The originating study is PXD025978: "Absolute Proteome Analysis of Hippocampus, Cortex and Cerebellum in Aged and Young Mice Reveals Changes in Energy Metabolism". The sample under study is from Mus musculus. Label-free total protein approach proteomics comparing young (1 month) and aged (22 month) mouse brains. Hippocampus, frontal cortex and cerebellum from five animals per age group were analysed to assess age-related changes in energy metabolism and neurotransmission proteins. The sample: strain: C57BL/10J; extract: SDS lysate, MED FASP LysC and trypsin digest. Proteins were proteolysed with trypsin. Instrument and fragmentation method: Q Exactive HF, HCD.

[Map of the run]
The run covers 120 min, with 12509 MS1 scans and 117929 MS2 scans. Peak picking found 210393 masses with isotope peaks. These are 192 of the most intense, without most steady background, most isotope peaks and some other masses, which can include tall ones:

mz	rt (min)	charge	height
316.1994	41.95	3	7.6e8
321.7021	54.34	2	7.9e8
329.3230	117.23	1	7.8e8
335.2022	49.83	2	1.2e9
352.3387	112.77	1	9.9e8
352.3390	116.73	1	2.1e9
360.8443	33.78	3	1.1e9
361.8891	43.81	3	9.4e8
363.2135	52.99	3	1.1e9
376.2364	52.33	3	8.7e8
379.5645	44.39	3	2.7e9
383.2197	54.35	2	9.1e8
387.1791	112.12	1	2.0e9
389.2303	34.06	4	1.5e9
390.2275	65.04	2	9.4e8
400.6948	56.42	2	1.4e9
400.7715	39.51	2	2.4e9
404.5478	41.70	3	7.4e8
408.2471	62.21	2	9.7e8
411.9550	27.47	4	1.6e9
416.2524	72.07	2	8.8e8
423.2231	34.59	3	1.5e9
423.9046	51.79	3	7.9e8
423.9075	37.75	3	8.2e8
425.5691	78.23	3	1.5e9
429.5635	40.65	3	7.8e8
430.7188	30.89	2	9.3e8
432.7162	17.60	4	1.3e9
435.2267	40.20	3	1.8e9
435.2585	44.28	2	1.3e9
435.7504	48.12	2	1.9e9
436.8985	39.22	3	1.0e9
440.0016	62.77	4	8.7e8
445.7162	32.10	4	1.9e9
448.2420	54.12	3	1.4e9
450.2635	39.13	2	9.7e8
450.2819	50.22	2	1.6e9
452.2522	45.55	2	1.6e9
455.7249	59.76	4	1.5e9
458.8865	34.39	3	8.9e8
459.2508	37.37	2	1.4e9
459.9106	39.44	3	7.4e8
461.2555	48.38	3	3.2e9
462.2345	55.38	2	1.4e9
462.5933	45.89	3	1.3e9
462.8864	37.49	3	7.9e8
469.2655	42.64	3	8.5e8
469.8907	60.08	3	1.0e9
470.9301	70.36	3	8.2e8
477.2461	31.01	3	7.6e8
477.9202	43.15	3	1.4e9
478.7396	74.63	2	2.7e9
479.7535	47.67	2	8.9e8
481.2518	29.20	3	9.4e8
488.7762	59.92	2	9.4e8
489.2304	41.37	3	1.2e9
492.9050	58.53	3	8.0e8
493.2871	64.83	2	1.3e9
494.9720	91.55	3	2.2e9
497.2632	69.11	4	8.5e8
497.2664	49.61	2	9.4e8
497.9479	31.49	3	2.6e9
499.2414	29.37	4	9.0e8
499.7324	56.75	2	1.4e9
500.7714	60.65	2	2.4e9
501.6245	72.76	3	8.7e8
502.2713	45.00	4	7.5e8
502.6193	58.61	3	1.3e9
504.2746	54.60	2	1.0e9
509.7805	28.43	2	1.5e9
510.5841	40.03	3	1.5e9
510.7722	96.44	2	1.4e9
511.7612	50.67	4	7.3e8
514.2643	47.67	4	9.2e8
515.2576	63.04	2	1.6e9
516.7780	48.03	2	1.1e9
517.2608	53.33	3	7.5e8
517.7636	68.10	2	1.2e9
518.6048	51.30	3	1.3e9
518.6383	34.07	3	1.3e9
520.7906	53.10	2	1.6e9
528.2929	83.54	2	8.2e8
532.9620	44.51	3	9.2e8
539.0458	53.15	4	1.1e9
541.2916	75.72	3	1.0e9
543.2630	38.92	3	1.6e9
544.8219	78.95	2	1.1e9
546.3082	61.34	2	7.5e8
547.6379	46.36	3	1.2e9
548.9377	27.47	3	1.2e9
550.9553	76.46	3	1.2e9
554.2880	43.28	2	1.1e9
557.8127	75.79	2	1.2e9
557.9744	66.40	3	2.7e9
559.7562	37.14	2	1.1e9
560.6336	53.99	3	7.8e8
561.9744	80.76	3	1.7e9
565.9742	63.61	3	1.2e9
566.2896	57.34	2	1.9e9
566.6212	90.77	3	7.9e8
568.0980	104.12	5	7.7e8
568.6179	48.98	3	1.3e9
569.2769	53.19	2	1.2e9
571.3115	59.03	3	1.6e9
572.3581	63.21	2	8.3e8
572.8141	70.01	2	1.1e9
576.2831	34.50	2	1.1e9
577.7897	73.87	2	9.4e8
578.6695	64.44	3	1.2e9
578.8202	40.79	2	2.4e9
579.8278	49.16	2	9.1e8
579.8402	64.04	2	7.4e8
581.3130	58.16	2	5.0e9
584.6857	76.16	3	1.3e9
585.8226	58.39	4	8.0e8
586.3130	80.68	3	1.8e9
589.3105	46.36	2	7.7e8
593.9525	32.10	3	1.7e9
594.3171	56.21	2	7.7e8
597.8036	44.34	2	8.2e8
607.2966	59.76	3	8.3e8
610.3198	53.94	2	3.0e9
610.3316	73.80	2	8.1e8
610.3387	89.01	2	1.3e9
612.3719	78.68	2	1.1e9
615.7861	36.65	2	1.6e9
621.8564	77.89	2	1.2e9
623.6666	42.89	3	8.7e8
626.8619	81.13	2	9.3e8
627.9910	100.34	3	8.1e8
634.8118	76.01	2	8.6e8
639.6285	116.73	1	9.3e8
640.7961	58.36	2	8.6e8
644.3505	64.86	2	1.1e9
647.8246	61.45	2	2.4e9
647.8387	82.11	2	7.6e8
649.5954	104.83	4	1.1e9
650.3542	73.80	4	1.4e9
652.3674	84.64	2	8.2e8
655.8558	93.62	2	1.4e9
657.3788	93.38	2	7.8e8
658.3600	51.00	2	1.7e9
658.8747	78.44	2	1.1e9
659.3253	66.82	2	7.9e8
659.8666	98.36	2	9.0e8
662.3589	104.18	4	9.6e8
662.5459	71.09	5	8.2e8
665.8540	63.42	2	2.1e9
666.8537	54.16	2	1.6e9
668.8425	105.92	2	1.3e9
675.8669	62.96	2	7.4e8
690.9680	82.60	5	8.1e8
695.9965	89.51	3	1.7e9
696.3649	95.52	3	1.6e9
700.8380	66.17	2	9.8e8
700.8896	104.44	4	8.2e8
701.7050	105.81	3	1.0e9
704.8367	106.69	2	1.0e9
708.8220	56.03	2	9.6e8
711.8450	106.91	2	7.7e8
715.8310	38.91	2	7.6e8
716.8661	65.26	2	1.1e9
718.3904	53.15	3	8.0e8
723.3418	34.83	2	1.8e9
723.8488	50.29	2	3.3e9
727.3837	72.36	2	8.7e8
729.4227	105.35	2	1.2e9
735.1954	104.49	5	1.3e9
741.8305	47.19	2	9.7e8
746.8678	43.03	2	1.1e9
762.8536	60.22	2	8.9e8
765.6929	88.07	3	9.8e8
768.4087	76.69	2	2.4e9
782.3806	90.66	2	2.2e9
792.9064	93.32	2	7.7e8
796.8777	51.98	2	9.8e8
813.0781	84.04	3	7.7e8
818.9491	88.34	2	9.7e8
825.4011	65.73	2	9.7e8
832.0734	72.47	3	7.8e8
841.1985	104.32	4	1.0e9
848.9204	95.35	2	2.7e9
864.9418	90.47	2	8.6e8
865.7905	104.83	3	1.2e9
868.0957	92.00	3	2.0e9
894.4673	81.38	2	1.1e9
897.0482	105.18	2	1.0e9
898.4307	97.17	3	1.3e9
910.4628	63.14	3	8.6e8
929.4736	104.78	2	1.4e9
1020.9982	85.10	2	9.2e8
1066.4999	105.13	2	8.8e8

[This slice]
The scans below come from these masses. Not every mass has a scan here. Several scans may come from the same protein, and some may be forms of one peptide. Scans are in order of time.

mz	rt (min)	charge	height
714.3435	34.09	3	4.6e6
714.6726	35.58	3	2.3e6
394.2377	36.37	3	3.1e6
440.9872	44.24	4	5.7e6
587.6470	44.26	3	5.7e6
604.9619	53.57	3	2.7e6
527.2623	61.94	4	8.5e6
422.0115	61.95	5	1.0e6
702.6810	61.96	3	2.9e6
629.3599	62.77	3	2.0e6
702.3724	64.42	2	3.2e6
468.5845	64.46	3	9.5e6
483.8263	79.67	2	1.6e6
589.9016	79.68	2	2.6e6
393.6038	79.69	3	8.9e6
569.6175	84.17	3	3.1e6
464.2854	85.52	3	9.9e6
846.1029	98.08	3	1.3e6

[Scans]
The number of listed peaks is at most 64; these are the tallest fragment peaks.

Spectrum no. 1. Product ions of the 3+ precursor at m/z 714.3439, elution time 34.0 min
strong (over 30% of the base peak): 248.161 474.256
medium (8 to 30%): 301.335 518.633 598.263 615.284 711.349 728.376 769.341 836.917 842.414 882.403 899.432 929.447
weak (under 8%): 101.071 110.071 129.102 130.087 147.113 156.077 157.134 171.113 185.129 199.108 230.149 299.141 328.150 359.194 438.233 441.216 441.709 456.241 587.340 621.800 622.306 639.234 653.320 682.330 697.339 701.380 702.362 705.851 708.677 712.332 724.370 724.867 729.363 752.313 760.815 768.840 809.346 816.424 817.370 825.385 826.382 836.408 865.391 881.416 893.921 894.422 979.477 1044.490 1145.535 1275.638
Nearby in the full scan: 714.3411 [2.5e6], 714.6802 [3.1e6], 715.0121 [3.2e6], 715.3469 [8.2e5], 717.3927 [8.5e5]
Fragment matches:
147.113  y1
248.161  y2
474.256  y4
587.340  y5
701.380  y6
1044.490  y9
1145.535  y10
621.800  y11 2+
615.284  b5
728.376  b6
842.414  b7
899.432  b8
129.102  y1-H2O
130.087  y1-NH3
230.149  y2-H2O
359.194  y3-H2O
456.241  y4-H2O
598.263  b5-NH3
299.141  b5-H2O 2+
711.349  b6-NH3
825.385  b7-NH3
881.416  b8-H2O
882.403  b8-NH3
441.216  b8-H2O 2+
441.709  b8-NH3 2+
768.840  b14-H2O 2+
769.341  b14-NH3 2+
101.071  a1
708.677  prec-NH3 3+
171.113  int. PT-CO
199.108  int. PT
328.150  int. PET
622.306  y11 2+ iso1
Putative IDs:
1. QQRSDLNGPTDNNNIPETK (prob. 0.99)
Protein: Amyloid-beta A4 precursor protein-binding family A member 2 (Apba2, P98084)

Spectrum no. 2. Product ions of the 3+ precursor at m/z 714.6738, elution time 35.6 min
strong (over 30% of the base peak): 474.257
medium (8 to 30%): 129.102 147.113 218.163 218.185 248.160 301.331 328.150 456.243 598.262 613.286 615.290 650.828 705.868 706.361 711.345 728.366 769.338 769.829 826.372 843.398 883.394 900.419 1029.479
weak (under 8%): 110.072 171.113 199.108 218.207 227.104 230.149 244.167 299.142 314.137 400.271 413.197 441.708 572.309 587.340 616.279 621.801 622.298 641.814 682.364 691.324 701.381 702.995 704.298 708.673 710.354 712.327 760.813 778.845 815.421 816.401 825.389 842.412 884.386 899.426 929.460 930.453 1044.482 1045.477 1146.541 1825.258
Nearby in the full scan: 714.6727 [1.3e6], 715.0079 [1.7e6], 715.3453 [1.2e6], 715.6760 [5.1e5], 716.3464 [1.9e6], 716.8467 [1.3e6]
Compared with scan 1, this peptide measures about 0.99 Da heavier. The peaks in common include scan 1's b6, y1, y2, y4, y5, y6, y9 and y11 2+. Shifted by that mass: scan 1's b7 to 843.398, b8 to 900.419.
Fragment matches:
147.113  y1
248.160  y2
474.257  y4
587.340  y5
701.381  y6
815.421  y7
929.460  y8
1044.482  y9
621.801  y11 2+
615.290  b5
728.366  b6
843.398  b7
900.419  b8
883.394  b16 2+
129.102  y1-H2O
230.149  y2-H2O
456.243  y4-H2O
613.286  y11-NH3 2+
598.262  b5-NH3
299.142  b5-H2O 2+
710.354  b6-H2O
711.345  b6-NH3
825.389  b7-H2O
826.372  b7-NH3
413.197  b7-H2O 2+
441.708  b8-H2O 2+
769.338  b14-H2O 2+
769.829  b14-NH3 2+
708.673  prec-H2O 3+
171.113  int. PT-CO
199.108  int. PT
227.104  int. PE
314.137  int. PTD
328.150  int. PET
622.298  y11 2+ iso1
1045.477  y9 iso1
Putative IDs:
1. QQRSDLN[Deamidated]GPTDNNNIPETK (prob. 0.85)
2. QQRSDLNGPTDN[Deamidated]NNIPETK (prob. 0.10)
Protein: Amyloid-beta A4 precursor protein-binding family A member 2 (Apba2, P98084)

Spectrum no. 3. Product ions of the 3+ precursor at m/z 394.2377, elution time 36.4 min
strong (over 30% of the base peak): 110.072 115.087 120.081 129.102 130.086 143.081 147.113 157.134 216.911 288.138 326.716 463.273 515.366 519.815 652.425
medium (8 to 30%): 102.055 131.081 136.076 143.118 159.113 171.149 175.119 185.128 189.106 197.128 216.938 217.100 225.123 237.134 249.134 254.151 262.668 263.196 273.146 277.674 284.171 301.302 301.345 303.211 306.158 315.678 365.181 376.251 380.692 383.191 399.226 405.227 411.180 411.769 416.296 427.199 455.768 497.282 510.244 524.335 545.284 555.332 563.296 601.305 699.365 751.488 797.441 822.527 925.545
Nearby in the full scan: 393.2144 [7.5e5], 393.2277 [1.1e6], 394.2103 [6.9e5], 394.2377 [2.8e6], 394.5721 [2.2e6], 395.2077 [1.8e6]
Fragment matches:
147.113  y1
303.211  y2
416.296  y3
515.366  y4
652.425  y5
326.716  y5 2+
751.488  y6
376.251  y6 2+
822.527  y7
411.769  y7 2+
925.545  y8
463.273  y8 2+
519.815  y9 2+
555.332  y10 2+
143.081  b2
129.102  y1-H2O
130.086  y1-NH3
115.087  a2
157.134  int. AL-CO
185.128  int. AL
189.106  int. LC-CO
217.100  int. LC
237.134  int. VH
288.138  int. ALC
411.180  int. CAVH
110.072  imm H
Putative IDs:
1. AALCAVHVIRK (prob. 0.99)
Protein: AP-1 complex subunit gamma-1 (Ap1g1, P22892)

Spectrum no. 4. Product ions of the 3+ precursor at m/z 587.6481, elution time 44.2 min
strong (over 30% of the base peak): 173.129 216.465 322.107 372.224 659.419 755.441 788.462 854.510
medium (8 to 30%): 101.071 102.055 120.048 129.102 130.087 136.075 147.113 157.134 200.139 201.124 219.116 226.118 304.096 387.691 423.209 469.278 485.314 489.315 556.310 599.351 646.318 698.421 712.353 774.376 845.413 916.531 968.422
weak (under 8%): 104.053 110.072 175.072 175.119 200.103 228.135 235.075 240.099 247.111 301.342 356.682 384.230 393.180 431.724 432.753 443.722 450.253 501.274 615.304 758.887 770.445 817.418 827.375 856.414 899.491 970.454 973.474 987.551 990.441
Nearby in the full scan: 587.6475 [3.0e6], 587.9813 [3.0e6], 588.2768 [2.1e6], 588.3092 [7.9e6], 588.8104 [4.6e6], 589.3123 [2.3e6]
Fragment matches:
147.113  y1
489.315  y4
659.419  y6
788.462  y7
916.531  y8
987.551  y9
228.135  b2
384.230  b3
646.318  b5
774.376  b6
387.691  b6 2+
845.413  b7
423.209  b7 2+
973.474  b8
129.102  y1-H2O
130.087  y1-NH3
770.445  y7-H2O
899.491  y8-NH3
450.253  y8-NH3 2+
758.887  y13-NH3 2+
200.139  a2
817.418  a7
101.071  imm Q
102.055  imm E
104.053  imm M
Putative IDs:
1. NIRMMQAQEAVSRVK (prob. 0.99)
Protein: Amyloid-beta A4 precursor protein-binding family A member 2 (Apba2, P98084)
Probable co-eluting peptide: TVSSASRMFSNPDNGSPAMTHR, charge 4, m/z 588.27; its peaks: y1 175.119, b2 201.124, y5 615.304, y6 712.353, y8 856.414, y9 970.454

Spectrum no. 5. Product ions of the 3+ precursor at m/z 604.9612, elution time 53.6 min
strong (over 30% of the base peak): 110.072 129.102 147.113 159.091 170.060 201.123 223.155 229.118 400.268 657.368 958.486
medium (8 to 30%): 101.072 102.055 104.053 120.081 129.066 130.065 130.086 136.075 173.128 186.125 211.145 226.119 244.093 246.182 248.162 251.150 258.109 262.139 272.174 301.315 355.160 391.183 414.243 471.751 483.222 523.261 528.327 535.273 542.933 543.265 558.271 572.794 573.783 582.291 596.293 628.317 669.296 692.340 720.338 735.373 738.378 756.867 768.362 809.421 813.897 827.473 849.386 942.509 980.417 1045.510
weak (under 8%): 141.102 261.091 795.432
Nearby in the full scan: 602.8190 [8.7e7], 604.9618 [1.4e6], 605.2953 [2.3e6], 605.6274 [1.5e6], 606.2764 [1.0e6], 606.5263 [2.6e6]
Fragment matches:
147.113  y1
400.268  y3
528.327  y4
657.368  y5
827.473  y7
414.243  y7 2+
942.509  y8
471.751  y8 2+
1045.510  y9
523.261  y9 2+
572.794  y10 2+
813.897  y14 2+
542.933  y14 3+
669.296  b5
768.362  b6
129.102  y1-H2O
130.086  y1-NH3
628.317  y11-NH3 2+
692.340  y12-H2O 2+
756.867  y13-NH3 2+
355.160  int. PQE
483.222  int. PQEQ
582.291  int. PQEQV
101.072  imm Q
102.055  imm E
159.091  imm W
543.265  y14 3+ iso1
Putative IDs:
1. WPQEQVCN[Deamidated]GLEQPRK (prob. 0.99)
Protein: Amyloid-beta A4 precursor protein-binding family A member 2 (Apba2, P98084)

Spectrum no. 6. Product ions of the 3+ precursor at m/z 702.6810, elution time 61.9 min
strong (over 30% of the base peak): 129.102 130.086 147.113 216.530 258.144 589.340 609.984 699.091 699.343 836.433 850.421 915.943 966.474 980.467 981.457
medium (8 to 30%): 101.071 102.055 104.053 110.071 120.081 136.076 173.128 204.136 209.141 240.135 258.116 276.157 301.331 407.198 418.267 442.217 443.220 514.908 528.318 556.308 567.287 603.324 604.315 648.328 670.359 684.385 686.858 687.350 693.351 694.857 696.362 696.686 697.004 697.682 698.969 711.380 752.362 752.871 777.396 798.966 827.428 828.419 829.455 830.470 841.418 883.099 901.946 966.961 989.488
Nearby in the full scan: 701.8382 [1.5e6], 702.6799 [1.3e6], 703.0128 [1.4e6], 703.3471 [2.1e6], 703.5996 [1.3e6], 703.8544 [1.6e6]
Fragment matches:
147.113  y1
276.157  y2
407.198  y3
603.324  y5
609.984  y15 3+
648.328  y16 3+
752.362  b12 2+
850.421  b14 2+
915.943  b15 2+
980.467  b16 2+
129.102  y1-H2O
130.086  y1-NH3
258.144  y2-H2O
841.418  b14-H2O 2+
696.686  prec-H2O 3+
697.004  prec-NH3 3+
102.055  imm E
104.053  imm M
110.071  imm H
136.076  imm Y
752.871  b12 2+ iso1
Putative IDs:
1. YDHMRSALLERMPVMEK (prob. 0.90)
Protein: AP-1 complex subunit gamma-1 (Ap1g1, P22892)

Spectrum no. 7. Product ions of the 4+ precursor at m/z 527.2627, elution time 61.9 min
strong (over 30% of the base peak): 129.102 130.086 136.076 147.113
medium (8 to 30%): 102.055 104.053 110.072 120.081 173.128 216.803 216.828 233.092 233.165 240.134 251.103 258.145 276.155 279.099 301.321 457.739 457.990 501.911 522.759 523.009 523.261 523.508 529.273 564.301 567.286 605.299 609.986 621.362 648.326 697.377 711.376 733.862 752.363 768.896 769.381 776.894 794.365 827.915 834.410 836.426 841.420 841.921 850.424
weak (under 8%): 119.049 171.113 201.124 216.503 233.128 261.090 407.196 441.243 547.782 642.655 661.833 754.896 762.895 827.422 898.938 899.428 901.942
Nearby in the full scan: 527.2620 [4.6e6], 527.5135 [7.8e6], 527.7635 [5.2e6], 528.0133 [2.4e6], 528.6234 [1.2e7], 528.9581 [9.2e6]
Same neutral mass as scan 6, in a different charge state and at about the same time. The peaks in common include that scan's b12 2+, b14 2+, y1, y2, y3, y15 3+ and y16 3+.
Fragment matches:
147.113  y1
276.155  y2
407.196  y3
564.301  y14 3+
609.986  y15 3+
457.739  y15 4+
648.326  y16 3+
279.099  b2
752.363  b12 2+
501.911  b12 3+
850.424  b14 2+
567.286  b14 3+
129.102  y1-H2O
130.086  y1-NH3
258.145  y2-H2O
261.090  b2-H2O
841.420  b14-H2O 2+
251.103  a2
522.759  prec-H2O 4+
523.009  prec-NH3 4+
102.055  imm E
104.053  imm M
110.072  imm H
136.076  imm Y
457.990  y15 4+ iso1
523.261  prec-NH3 4+ iso1
523.508  prec-NH3 4+ iso2
841.921  b14-H2O 2+ iso1
Putative IDs:
1. YDHMRSALLERMPVMEK (prob. 0.90)
Protein: AP-1 complex subunit gamma-1 (Ap1g1, P22892)

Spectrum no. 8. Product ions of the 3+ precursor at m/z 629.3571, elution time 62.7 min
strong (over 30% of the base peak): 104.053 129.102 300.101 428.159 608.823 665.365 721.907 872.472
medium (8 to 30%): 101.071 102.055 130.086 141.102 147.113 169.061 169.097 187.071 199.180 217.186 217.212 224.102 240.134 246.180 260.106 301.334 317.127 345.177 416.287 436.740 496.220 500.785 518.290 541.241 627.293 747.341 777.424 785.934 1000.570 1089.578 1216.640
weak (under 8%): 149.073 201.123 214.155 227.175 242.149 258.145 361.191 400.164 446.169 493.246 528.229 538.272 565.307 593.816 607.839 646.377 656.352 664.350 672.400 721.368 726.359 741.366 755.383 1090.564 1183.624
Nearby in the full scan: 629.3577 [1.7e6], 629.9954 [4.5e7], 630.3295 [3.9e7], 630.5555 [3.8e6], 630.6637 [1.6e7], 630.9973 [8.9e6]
Fragment matches:
147.113  y1
672.400  y7
664.350  b5
721.368  b6
361.191  b6 2+
607.839  b11 2+
129.102  y1-H2O
130.086  y1-NH3
493.246  b9-NH3 2+
102.055  a1
101.071  imm Q
Putative IDs:
1. ELRQHGPPSIVVAIAGNK (prob. 0.60)
Protein: Ras-related protein Rab-22A (Rab22a, P35285), if the peptide is right

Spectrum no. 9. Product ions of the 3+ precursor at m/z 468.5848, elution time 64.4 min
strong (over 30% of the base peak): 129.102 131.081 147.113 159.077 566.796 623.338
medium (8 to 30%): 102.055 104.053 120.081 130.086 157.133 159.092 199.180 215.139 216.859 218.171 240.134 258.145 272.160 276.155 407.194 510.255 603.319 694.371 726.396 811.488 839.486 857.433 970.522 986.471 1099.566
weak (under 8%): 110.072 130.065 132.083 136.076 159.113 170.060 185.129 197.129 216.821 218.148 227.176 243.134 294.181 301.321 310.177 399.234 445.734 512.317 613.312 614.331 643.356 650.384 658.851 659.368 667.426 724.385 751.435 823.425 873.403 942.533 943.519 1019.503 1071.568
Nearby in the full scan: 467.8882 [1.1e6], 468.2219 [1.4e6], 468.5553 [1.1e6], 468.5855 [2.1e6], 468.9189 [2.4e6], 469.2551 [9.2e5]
Against scan 6, the neutral mass is about 702.29 Da lighter. Shared peaks include that scan's y1, y2, y3 and y5.
Fragment matches:
147.113  y1
276.155  y2
407.194  y3
603.319  y5
445.734  y7 2+
1019.503  y8
510.255  y8 2+
566.796  y9 2+
623.338  y10 2+
658.851  y11 2+
159.077  b2
272.160  b3
129.102  y1-H2O
130.086  y1-NH3
258.145  y2-H2O
614.331  y10-H2O 2+
131.081  a2
157.133  int. AL-CO
185.129  int. AL
197.129  int. PV
199.180  int. LL-CO
215.139  int. LE-CO
227.176  int. LL
243.134  int. LE
399.234  int. LER
512.317  int. LLER
102.055  imm E
104.053  imm M
132.083  a2 iso1
Putative IDs:
1. SALLERMPVMEK (prob. 0.99)
Protein: AP-1 complex subunit gamma-1 (Ap1g1, P22892)

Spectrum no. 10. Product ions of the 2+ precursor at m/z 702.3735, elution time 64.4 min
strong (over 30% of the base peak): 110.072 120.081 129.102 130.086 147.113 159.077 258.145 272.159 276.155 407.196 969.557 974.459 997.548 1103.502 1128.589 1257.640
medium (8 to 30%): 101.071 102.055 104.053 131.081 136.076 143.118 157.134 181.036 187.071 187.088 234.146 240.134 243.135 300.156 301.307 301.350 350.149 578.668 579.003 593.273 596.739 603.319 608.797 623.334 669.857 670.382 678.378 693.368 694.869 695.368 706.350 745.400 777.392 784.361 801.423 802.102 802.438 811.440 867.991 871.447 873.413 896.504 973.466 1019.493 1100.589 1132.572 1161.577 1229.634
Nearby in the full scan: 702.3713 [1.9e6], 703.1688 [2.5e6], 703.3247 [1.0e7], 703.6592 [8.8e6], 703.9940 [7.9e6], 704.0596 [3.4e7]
The same neutral mass as scan 9, at another charge and at about the same time. Recurring here: scan 9's b2, b3, y1, y2, y3, y5, y8 and y10 2+.
Fragment matches:
147.113  y1
276.155  y2
407.196  y3
603.319  y5
1019.493  y8
1132.572  y9
623.334  y10 2+
159.077  b2
272.159  b3
670.382  b6
801.423  b7
997.548  b9
1128.589  b10
1257.640  b11
129.102  y1-H2O
130.086  y1-NH3
258.145  y2-H2O
131.081  a2
969.557  a9
1100.589  a10
1229.634  a11
693.368  prec-H2O 2+
243.135  int. LE
102.055  imm E
104.053  imm M
Putative IDs:
1. SALLERMPVMEK (prob. 0.99)
Protein: AP-1 complex subunit gamma-1 (Ap1g1, P22892)

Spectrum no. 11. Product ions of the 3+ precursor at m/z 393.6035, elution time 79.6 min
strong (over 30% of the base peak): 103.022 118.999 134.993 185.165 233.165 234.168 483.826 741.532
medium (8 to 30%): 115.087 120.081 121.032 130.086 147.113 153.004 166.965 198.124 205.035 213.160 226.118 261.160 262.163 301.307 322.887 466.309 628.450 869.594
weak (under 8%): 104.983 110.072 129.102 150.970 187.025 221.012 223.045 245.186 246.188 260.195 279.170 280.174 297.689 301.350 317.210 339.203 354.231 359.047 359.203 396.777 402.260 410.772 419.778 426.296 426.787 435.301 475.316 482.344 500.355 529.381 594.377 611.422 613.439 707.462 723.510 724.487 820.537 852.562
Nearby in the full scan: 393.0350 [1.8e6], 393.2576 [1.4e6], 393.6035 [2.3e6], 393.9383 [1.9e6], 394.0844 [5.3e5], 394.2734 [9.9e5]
Fragment matches:
147.113  y1
260.195  y2
529.381  y4
628.450  y5
741.532  y6
869.594  y7
435.301  y7 2+
483.826  y8 2+
322.887  y8 3+
213.160  b2
129.102  y1-H2O
130.086  y1-NH3
611.422  y5-NH3
852.562  y7-NH3
426.787  y7-NH3 2+
475.316  y8-NH3 2+
185.165  a2
339.203  int. PQL
482.344  int. LVRI
Putative IDs:
1. LVPQLVRILK (prob. 0.99)
Protein: AP-1 complex subunit gamma-1 (Ap1g1, P22892)

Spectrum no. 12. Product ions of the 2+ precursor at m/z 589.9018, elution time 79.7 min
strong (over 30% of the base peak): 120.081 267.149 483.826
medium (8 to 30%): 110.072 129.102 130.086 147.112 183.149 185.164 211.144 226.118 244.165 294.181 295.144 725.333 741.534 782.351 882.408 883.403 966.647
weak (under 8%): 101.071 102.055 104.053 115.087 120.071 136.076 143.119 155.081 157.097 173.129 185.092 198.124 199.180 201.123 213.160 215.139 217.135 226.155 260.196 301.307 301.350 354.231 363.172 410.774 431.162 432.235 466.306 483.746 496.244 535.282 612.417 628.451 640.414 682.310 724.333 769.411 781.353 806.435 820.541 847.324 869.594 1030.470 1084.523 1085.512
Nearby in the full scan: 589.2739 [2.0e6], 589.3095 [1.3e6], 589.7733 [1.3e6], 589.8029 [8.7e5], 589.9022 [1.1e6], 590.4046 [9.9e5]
Same neutral mass as scan 11, in a different charge state and at about the same time. Shared peaks include scan 11's b2, y1, y2, y5, y6, y7 and y8 2+.
Fragment matches:
147.112  y1
260.196  y2
628.451  y5
741.534  y6
869.594  y7
966.647  y8
483.826  y8 2+
213.160  b2
129.102  y1-H2O
130.086  y1-NH3
185.164  a2
101.071  imm Q
Putative IDs:
1. LVPQLVRILK (prob. 0.99)
Protein: AP-1 complex subunit gamma-1 (Ap1g1, P22892)

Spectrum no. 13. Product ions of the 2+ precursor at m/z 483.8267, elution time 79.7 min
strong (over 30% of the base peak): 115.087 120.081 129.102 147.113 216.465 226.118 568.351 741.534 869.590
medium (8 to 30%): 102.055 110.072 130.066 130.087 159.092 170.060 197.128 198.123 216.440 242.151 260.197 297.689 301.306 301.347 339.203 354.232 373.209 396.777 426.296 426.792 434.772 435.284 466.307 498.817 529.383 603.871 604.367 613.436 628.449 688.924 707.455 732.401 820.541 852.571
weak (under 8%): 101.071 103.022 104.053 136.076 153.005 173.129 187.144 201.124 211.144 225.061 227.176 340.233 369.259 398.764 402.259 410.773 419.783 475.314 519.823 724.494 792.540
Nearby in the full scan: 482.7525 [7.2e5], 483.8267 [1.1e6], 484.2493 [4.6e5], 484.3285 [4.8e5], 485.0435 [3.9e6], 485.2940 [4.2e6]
Against scan 11, this peptide measures about 212.15 Da lighter. The two peak together, so the shorter may have broken off the longer in the ion source. Recurring here: scan 11's y1, y2, y4, y5, y6 and y7.
Fragment matches:
147.113  y1
260.197  y2
529.383  y4
628.449  y5
741.534  y6
869.590  y7
226.118  b2
339.203  b3
297.689  b5 2+
707.455  b6
354.232  b6 2+
820.541  b7
410.773  b7 2+
129.102  y1-H2O
130.087  y1-NH3
852.571  y7-NH3
402.259  b7-NH3 2+
198.123  a2
792.540  a7
475.314  prec-NH3 2+
227.176  int. IL
242.151  int. QL
369.259  int. LVR
101.071  imm Q
Putative IDs:
1. PQLVRILK (prob. 0.99)
Protein: AP-1 complex subunit gamma-1 (Ap1g1, P22892)

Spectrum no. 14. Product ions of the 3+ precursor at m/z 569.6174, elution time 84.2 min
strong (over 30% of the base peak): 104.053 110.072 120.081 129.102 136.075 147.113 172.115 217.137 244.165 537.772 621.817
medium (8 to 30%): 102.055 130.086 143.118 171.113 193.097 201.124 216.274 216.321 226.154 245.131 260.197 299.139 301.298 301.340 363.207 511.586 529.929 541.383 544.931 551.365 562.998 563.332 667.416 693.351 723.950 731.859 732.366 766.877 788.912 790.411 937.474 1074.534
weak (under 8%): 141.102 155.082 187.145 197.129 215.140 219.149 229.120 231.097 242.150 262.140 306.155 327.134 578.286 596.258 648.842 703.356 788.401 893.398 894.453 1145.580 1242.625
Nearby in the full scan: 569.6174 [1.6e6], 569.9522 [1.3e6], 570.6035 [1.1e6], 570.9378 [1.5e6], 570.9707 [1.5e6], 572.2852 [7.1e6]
Fragment matches:
147.113  y1
260.197  y2
363.207  y3
790.411  y7
937.474  y8
1074.534  y9
537.772  y9 2+
1145.580  y10
1242.625  y11
621.817  y11 2+
703.356  y12 2+
731.859  y13 2+
788.401  y14 2+
245.131  b2
129.102  y1-H2O
130.086  y1-NH3
217.137  a2
143.118  int. LG-CO
171.113  int. LG
242.150  int. QL
306.155  int. PAH
102.055  imm E
104.053  imm M
110.072  imm H
120.081  imm F
136.075  imm Y
732.366  y13 2+ iso1
Putative IDs:
1. MLGYPAHFGQLECLK (prob. 0.99)
Protein: AP-1 complex subunit gamma-1 (Ap1g1, P22892)

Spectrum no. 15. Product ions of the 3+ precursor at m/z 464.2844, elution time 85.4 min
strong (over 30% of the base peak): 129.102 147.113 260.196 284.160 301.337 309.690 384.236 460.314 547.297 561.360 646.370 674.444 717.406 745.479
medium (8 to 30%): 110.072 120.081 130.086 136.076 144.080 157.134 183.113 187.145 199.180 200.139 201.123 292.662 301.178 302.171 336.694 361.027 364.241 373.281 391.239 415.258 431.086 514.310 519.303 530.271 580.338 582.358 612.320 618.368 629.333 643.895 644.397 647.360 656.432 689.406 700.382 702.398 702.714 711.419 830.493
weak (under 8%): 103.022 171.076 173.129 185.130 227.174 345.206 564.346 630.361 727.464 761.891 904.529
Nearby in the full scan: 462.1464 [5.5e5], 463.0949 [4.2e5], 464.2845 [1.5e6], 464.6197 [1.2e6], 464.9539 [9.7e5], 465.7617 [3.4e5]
Fragment matches:
147.113  y1
260.196  y2
373.281  y3
187.145  y3 2+
460.314  y4
561.360  y5
674.444  y6
745.479  y7
582.358  y10 2+
384.236  b3
547.297  b4
646.370  b5
717.406  b6
830.493  b7
129.102  y1-H2O
130.086  y1-NH3
656.432  y6-H2O
727.464  y7-H2O
364.241  y7-H2O 2+
530.271  b4-NH3
629.333  b5-NH3
700.382  b6-NH3
200.139  a2
519.303  a4
618.368  a5
689.406  a6
157.134  int. AL-CO
173.129  int. SL-CO
183.113  int. SL-H2O
185.130  int. AL
199.180  int. LL-CO
201.123  int. SL
227.174  int. LL
284.160  int. LTS-H2O
302.171  int. LTS
415.258  int. LTSL
136.076  imm Y
Putative IDs:
1. NIRYVALTSLLK (prob. 0.99)
Protein: AP-1 complex subunit gamma-1 (Ap1g1, P22892)

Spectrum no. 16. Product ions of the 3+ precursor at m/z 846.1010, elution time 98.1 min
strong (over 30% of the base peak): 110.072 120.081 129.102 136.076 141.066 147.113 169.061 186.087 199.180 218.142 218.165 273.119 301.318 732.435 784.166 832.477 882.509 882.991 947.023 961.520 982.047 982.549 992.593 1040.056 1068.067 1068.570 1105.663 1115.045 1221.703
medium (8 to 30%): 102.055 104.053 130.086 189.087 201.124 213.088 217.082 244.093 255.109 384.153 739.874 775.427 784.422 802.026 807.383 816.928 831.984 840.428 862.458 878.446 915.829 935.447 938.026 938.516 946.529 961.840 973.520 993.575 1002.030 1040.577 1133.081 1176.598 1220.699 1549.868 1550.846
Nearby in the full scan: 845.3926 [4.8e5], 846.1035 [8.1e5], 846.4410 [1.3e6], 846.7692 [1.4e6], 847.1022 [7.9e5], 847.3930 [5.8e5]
Fragment matches:
147.113  y1
732.435  y6
992.593  y8
1105.663  y9
1220.699  y10
1549.868  y13
775.427  y13 2+
831.984  y14 2+
882.509  y15 2+
946.529  y16 2+
982.047  y17 2+
1068.067  y19 2+
186.087  b2
273.119  b3
129.102  y1-H2O
130.086  y1-NH3
938.026  y16-NH3 2+
973.520  y17-NH3 2+
169.061  b2-NH3
255.109  b3-H2O
384.153  b4-H2O
840.428  prec-NH3 3+
244.093  int. GDA
102.055  imm E
120.081  imm F
947.023  y16 2+ iso1
982.549  y17 2+ iso1
1068.570  y19 2+ iso1
Putative IDs:
1. ANSEGDAQTLTEVDLFISTQRIK (prob. 0.99)
Protein: Amyloid-beta A4 precursor protein-binding family A member 2 (Apba2, P98084)

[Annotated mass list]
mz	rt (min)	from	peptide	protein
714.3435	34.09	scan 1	QQRSDLNGPTDNNNIPETK	Apba2
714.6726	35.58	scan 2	QQRSDLN[Deamidated]GPTDNNNIPETK (site uncertain)	Apba2
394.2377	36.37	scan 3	AALCAVHVIRK	Ap1g1
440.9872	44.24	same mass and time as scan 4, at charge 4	NIRMMQAQEAVSRVK	Apba2
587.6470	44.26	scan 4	NIRMMQAQEAVSRVK	Apba2
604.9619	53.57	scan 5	WPQEQVCN[Deamidated]GLEQPRK	Apba2
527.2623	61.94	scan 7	YDHMRSALLERMPVMEK	Ap1g1
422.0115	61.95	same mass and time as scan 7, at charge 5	YDHMRSALLERMPVMEK	Ap1g1
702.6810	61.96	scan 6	YDHMRSALLERMPVMEK	Ap1g1
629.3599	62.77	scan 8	ELRQHGPPSIVVAIAGNK (uncertain)	Rab22a, if the peptide is right
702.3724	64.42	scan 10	SALLERMPVMEK	Ap1g1
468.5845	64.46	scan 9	SALLERMPVMEK	Ap1g1
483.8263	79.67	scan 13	PQLVRILK	Ap1g1
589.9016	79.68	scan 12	LVPQLVRILK	Ap1g1
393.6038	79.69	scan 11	LVPQLVRILK	Ap1g1
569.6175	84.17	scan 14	MLGYPAHFGQLECLK	Ap1g1
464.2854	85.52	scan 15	NIRYVALTSLLK	Ap1g1
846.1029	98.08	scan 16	ANSEGDAQTLTEVDLFISTQRIK	Apba2

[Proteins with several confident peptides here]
- Scans 1, 2, 4, 5 and 16: 4 peptides of Amyloid-beta A4 precursor protein-binding family A member 2 (Apba2, P98084). These scans cover residues 314-347, 392-406 and 418-440 of its 750 residues.
- Scans 3, 6, 7, 9, 10, 11, 12, 13, 14 and 15: 7 peptides of AP-1 complex subunit gamma-1 (Ap1g1, P22892). These scans cover residues 58-72, 157-167, 215-224, 323-334 and 573-589 of its 822 residues.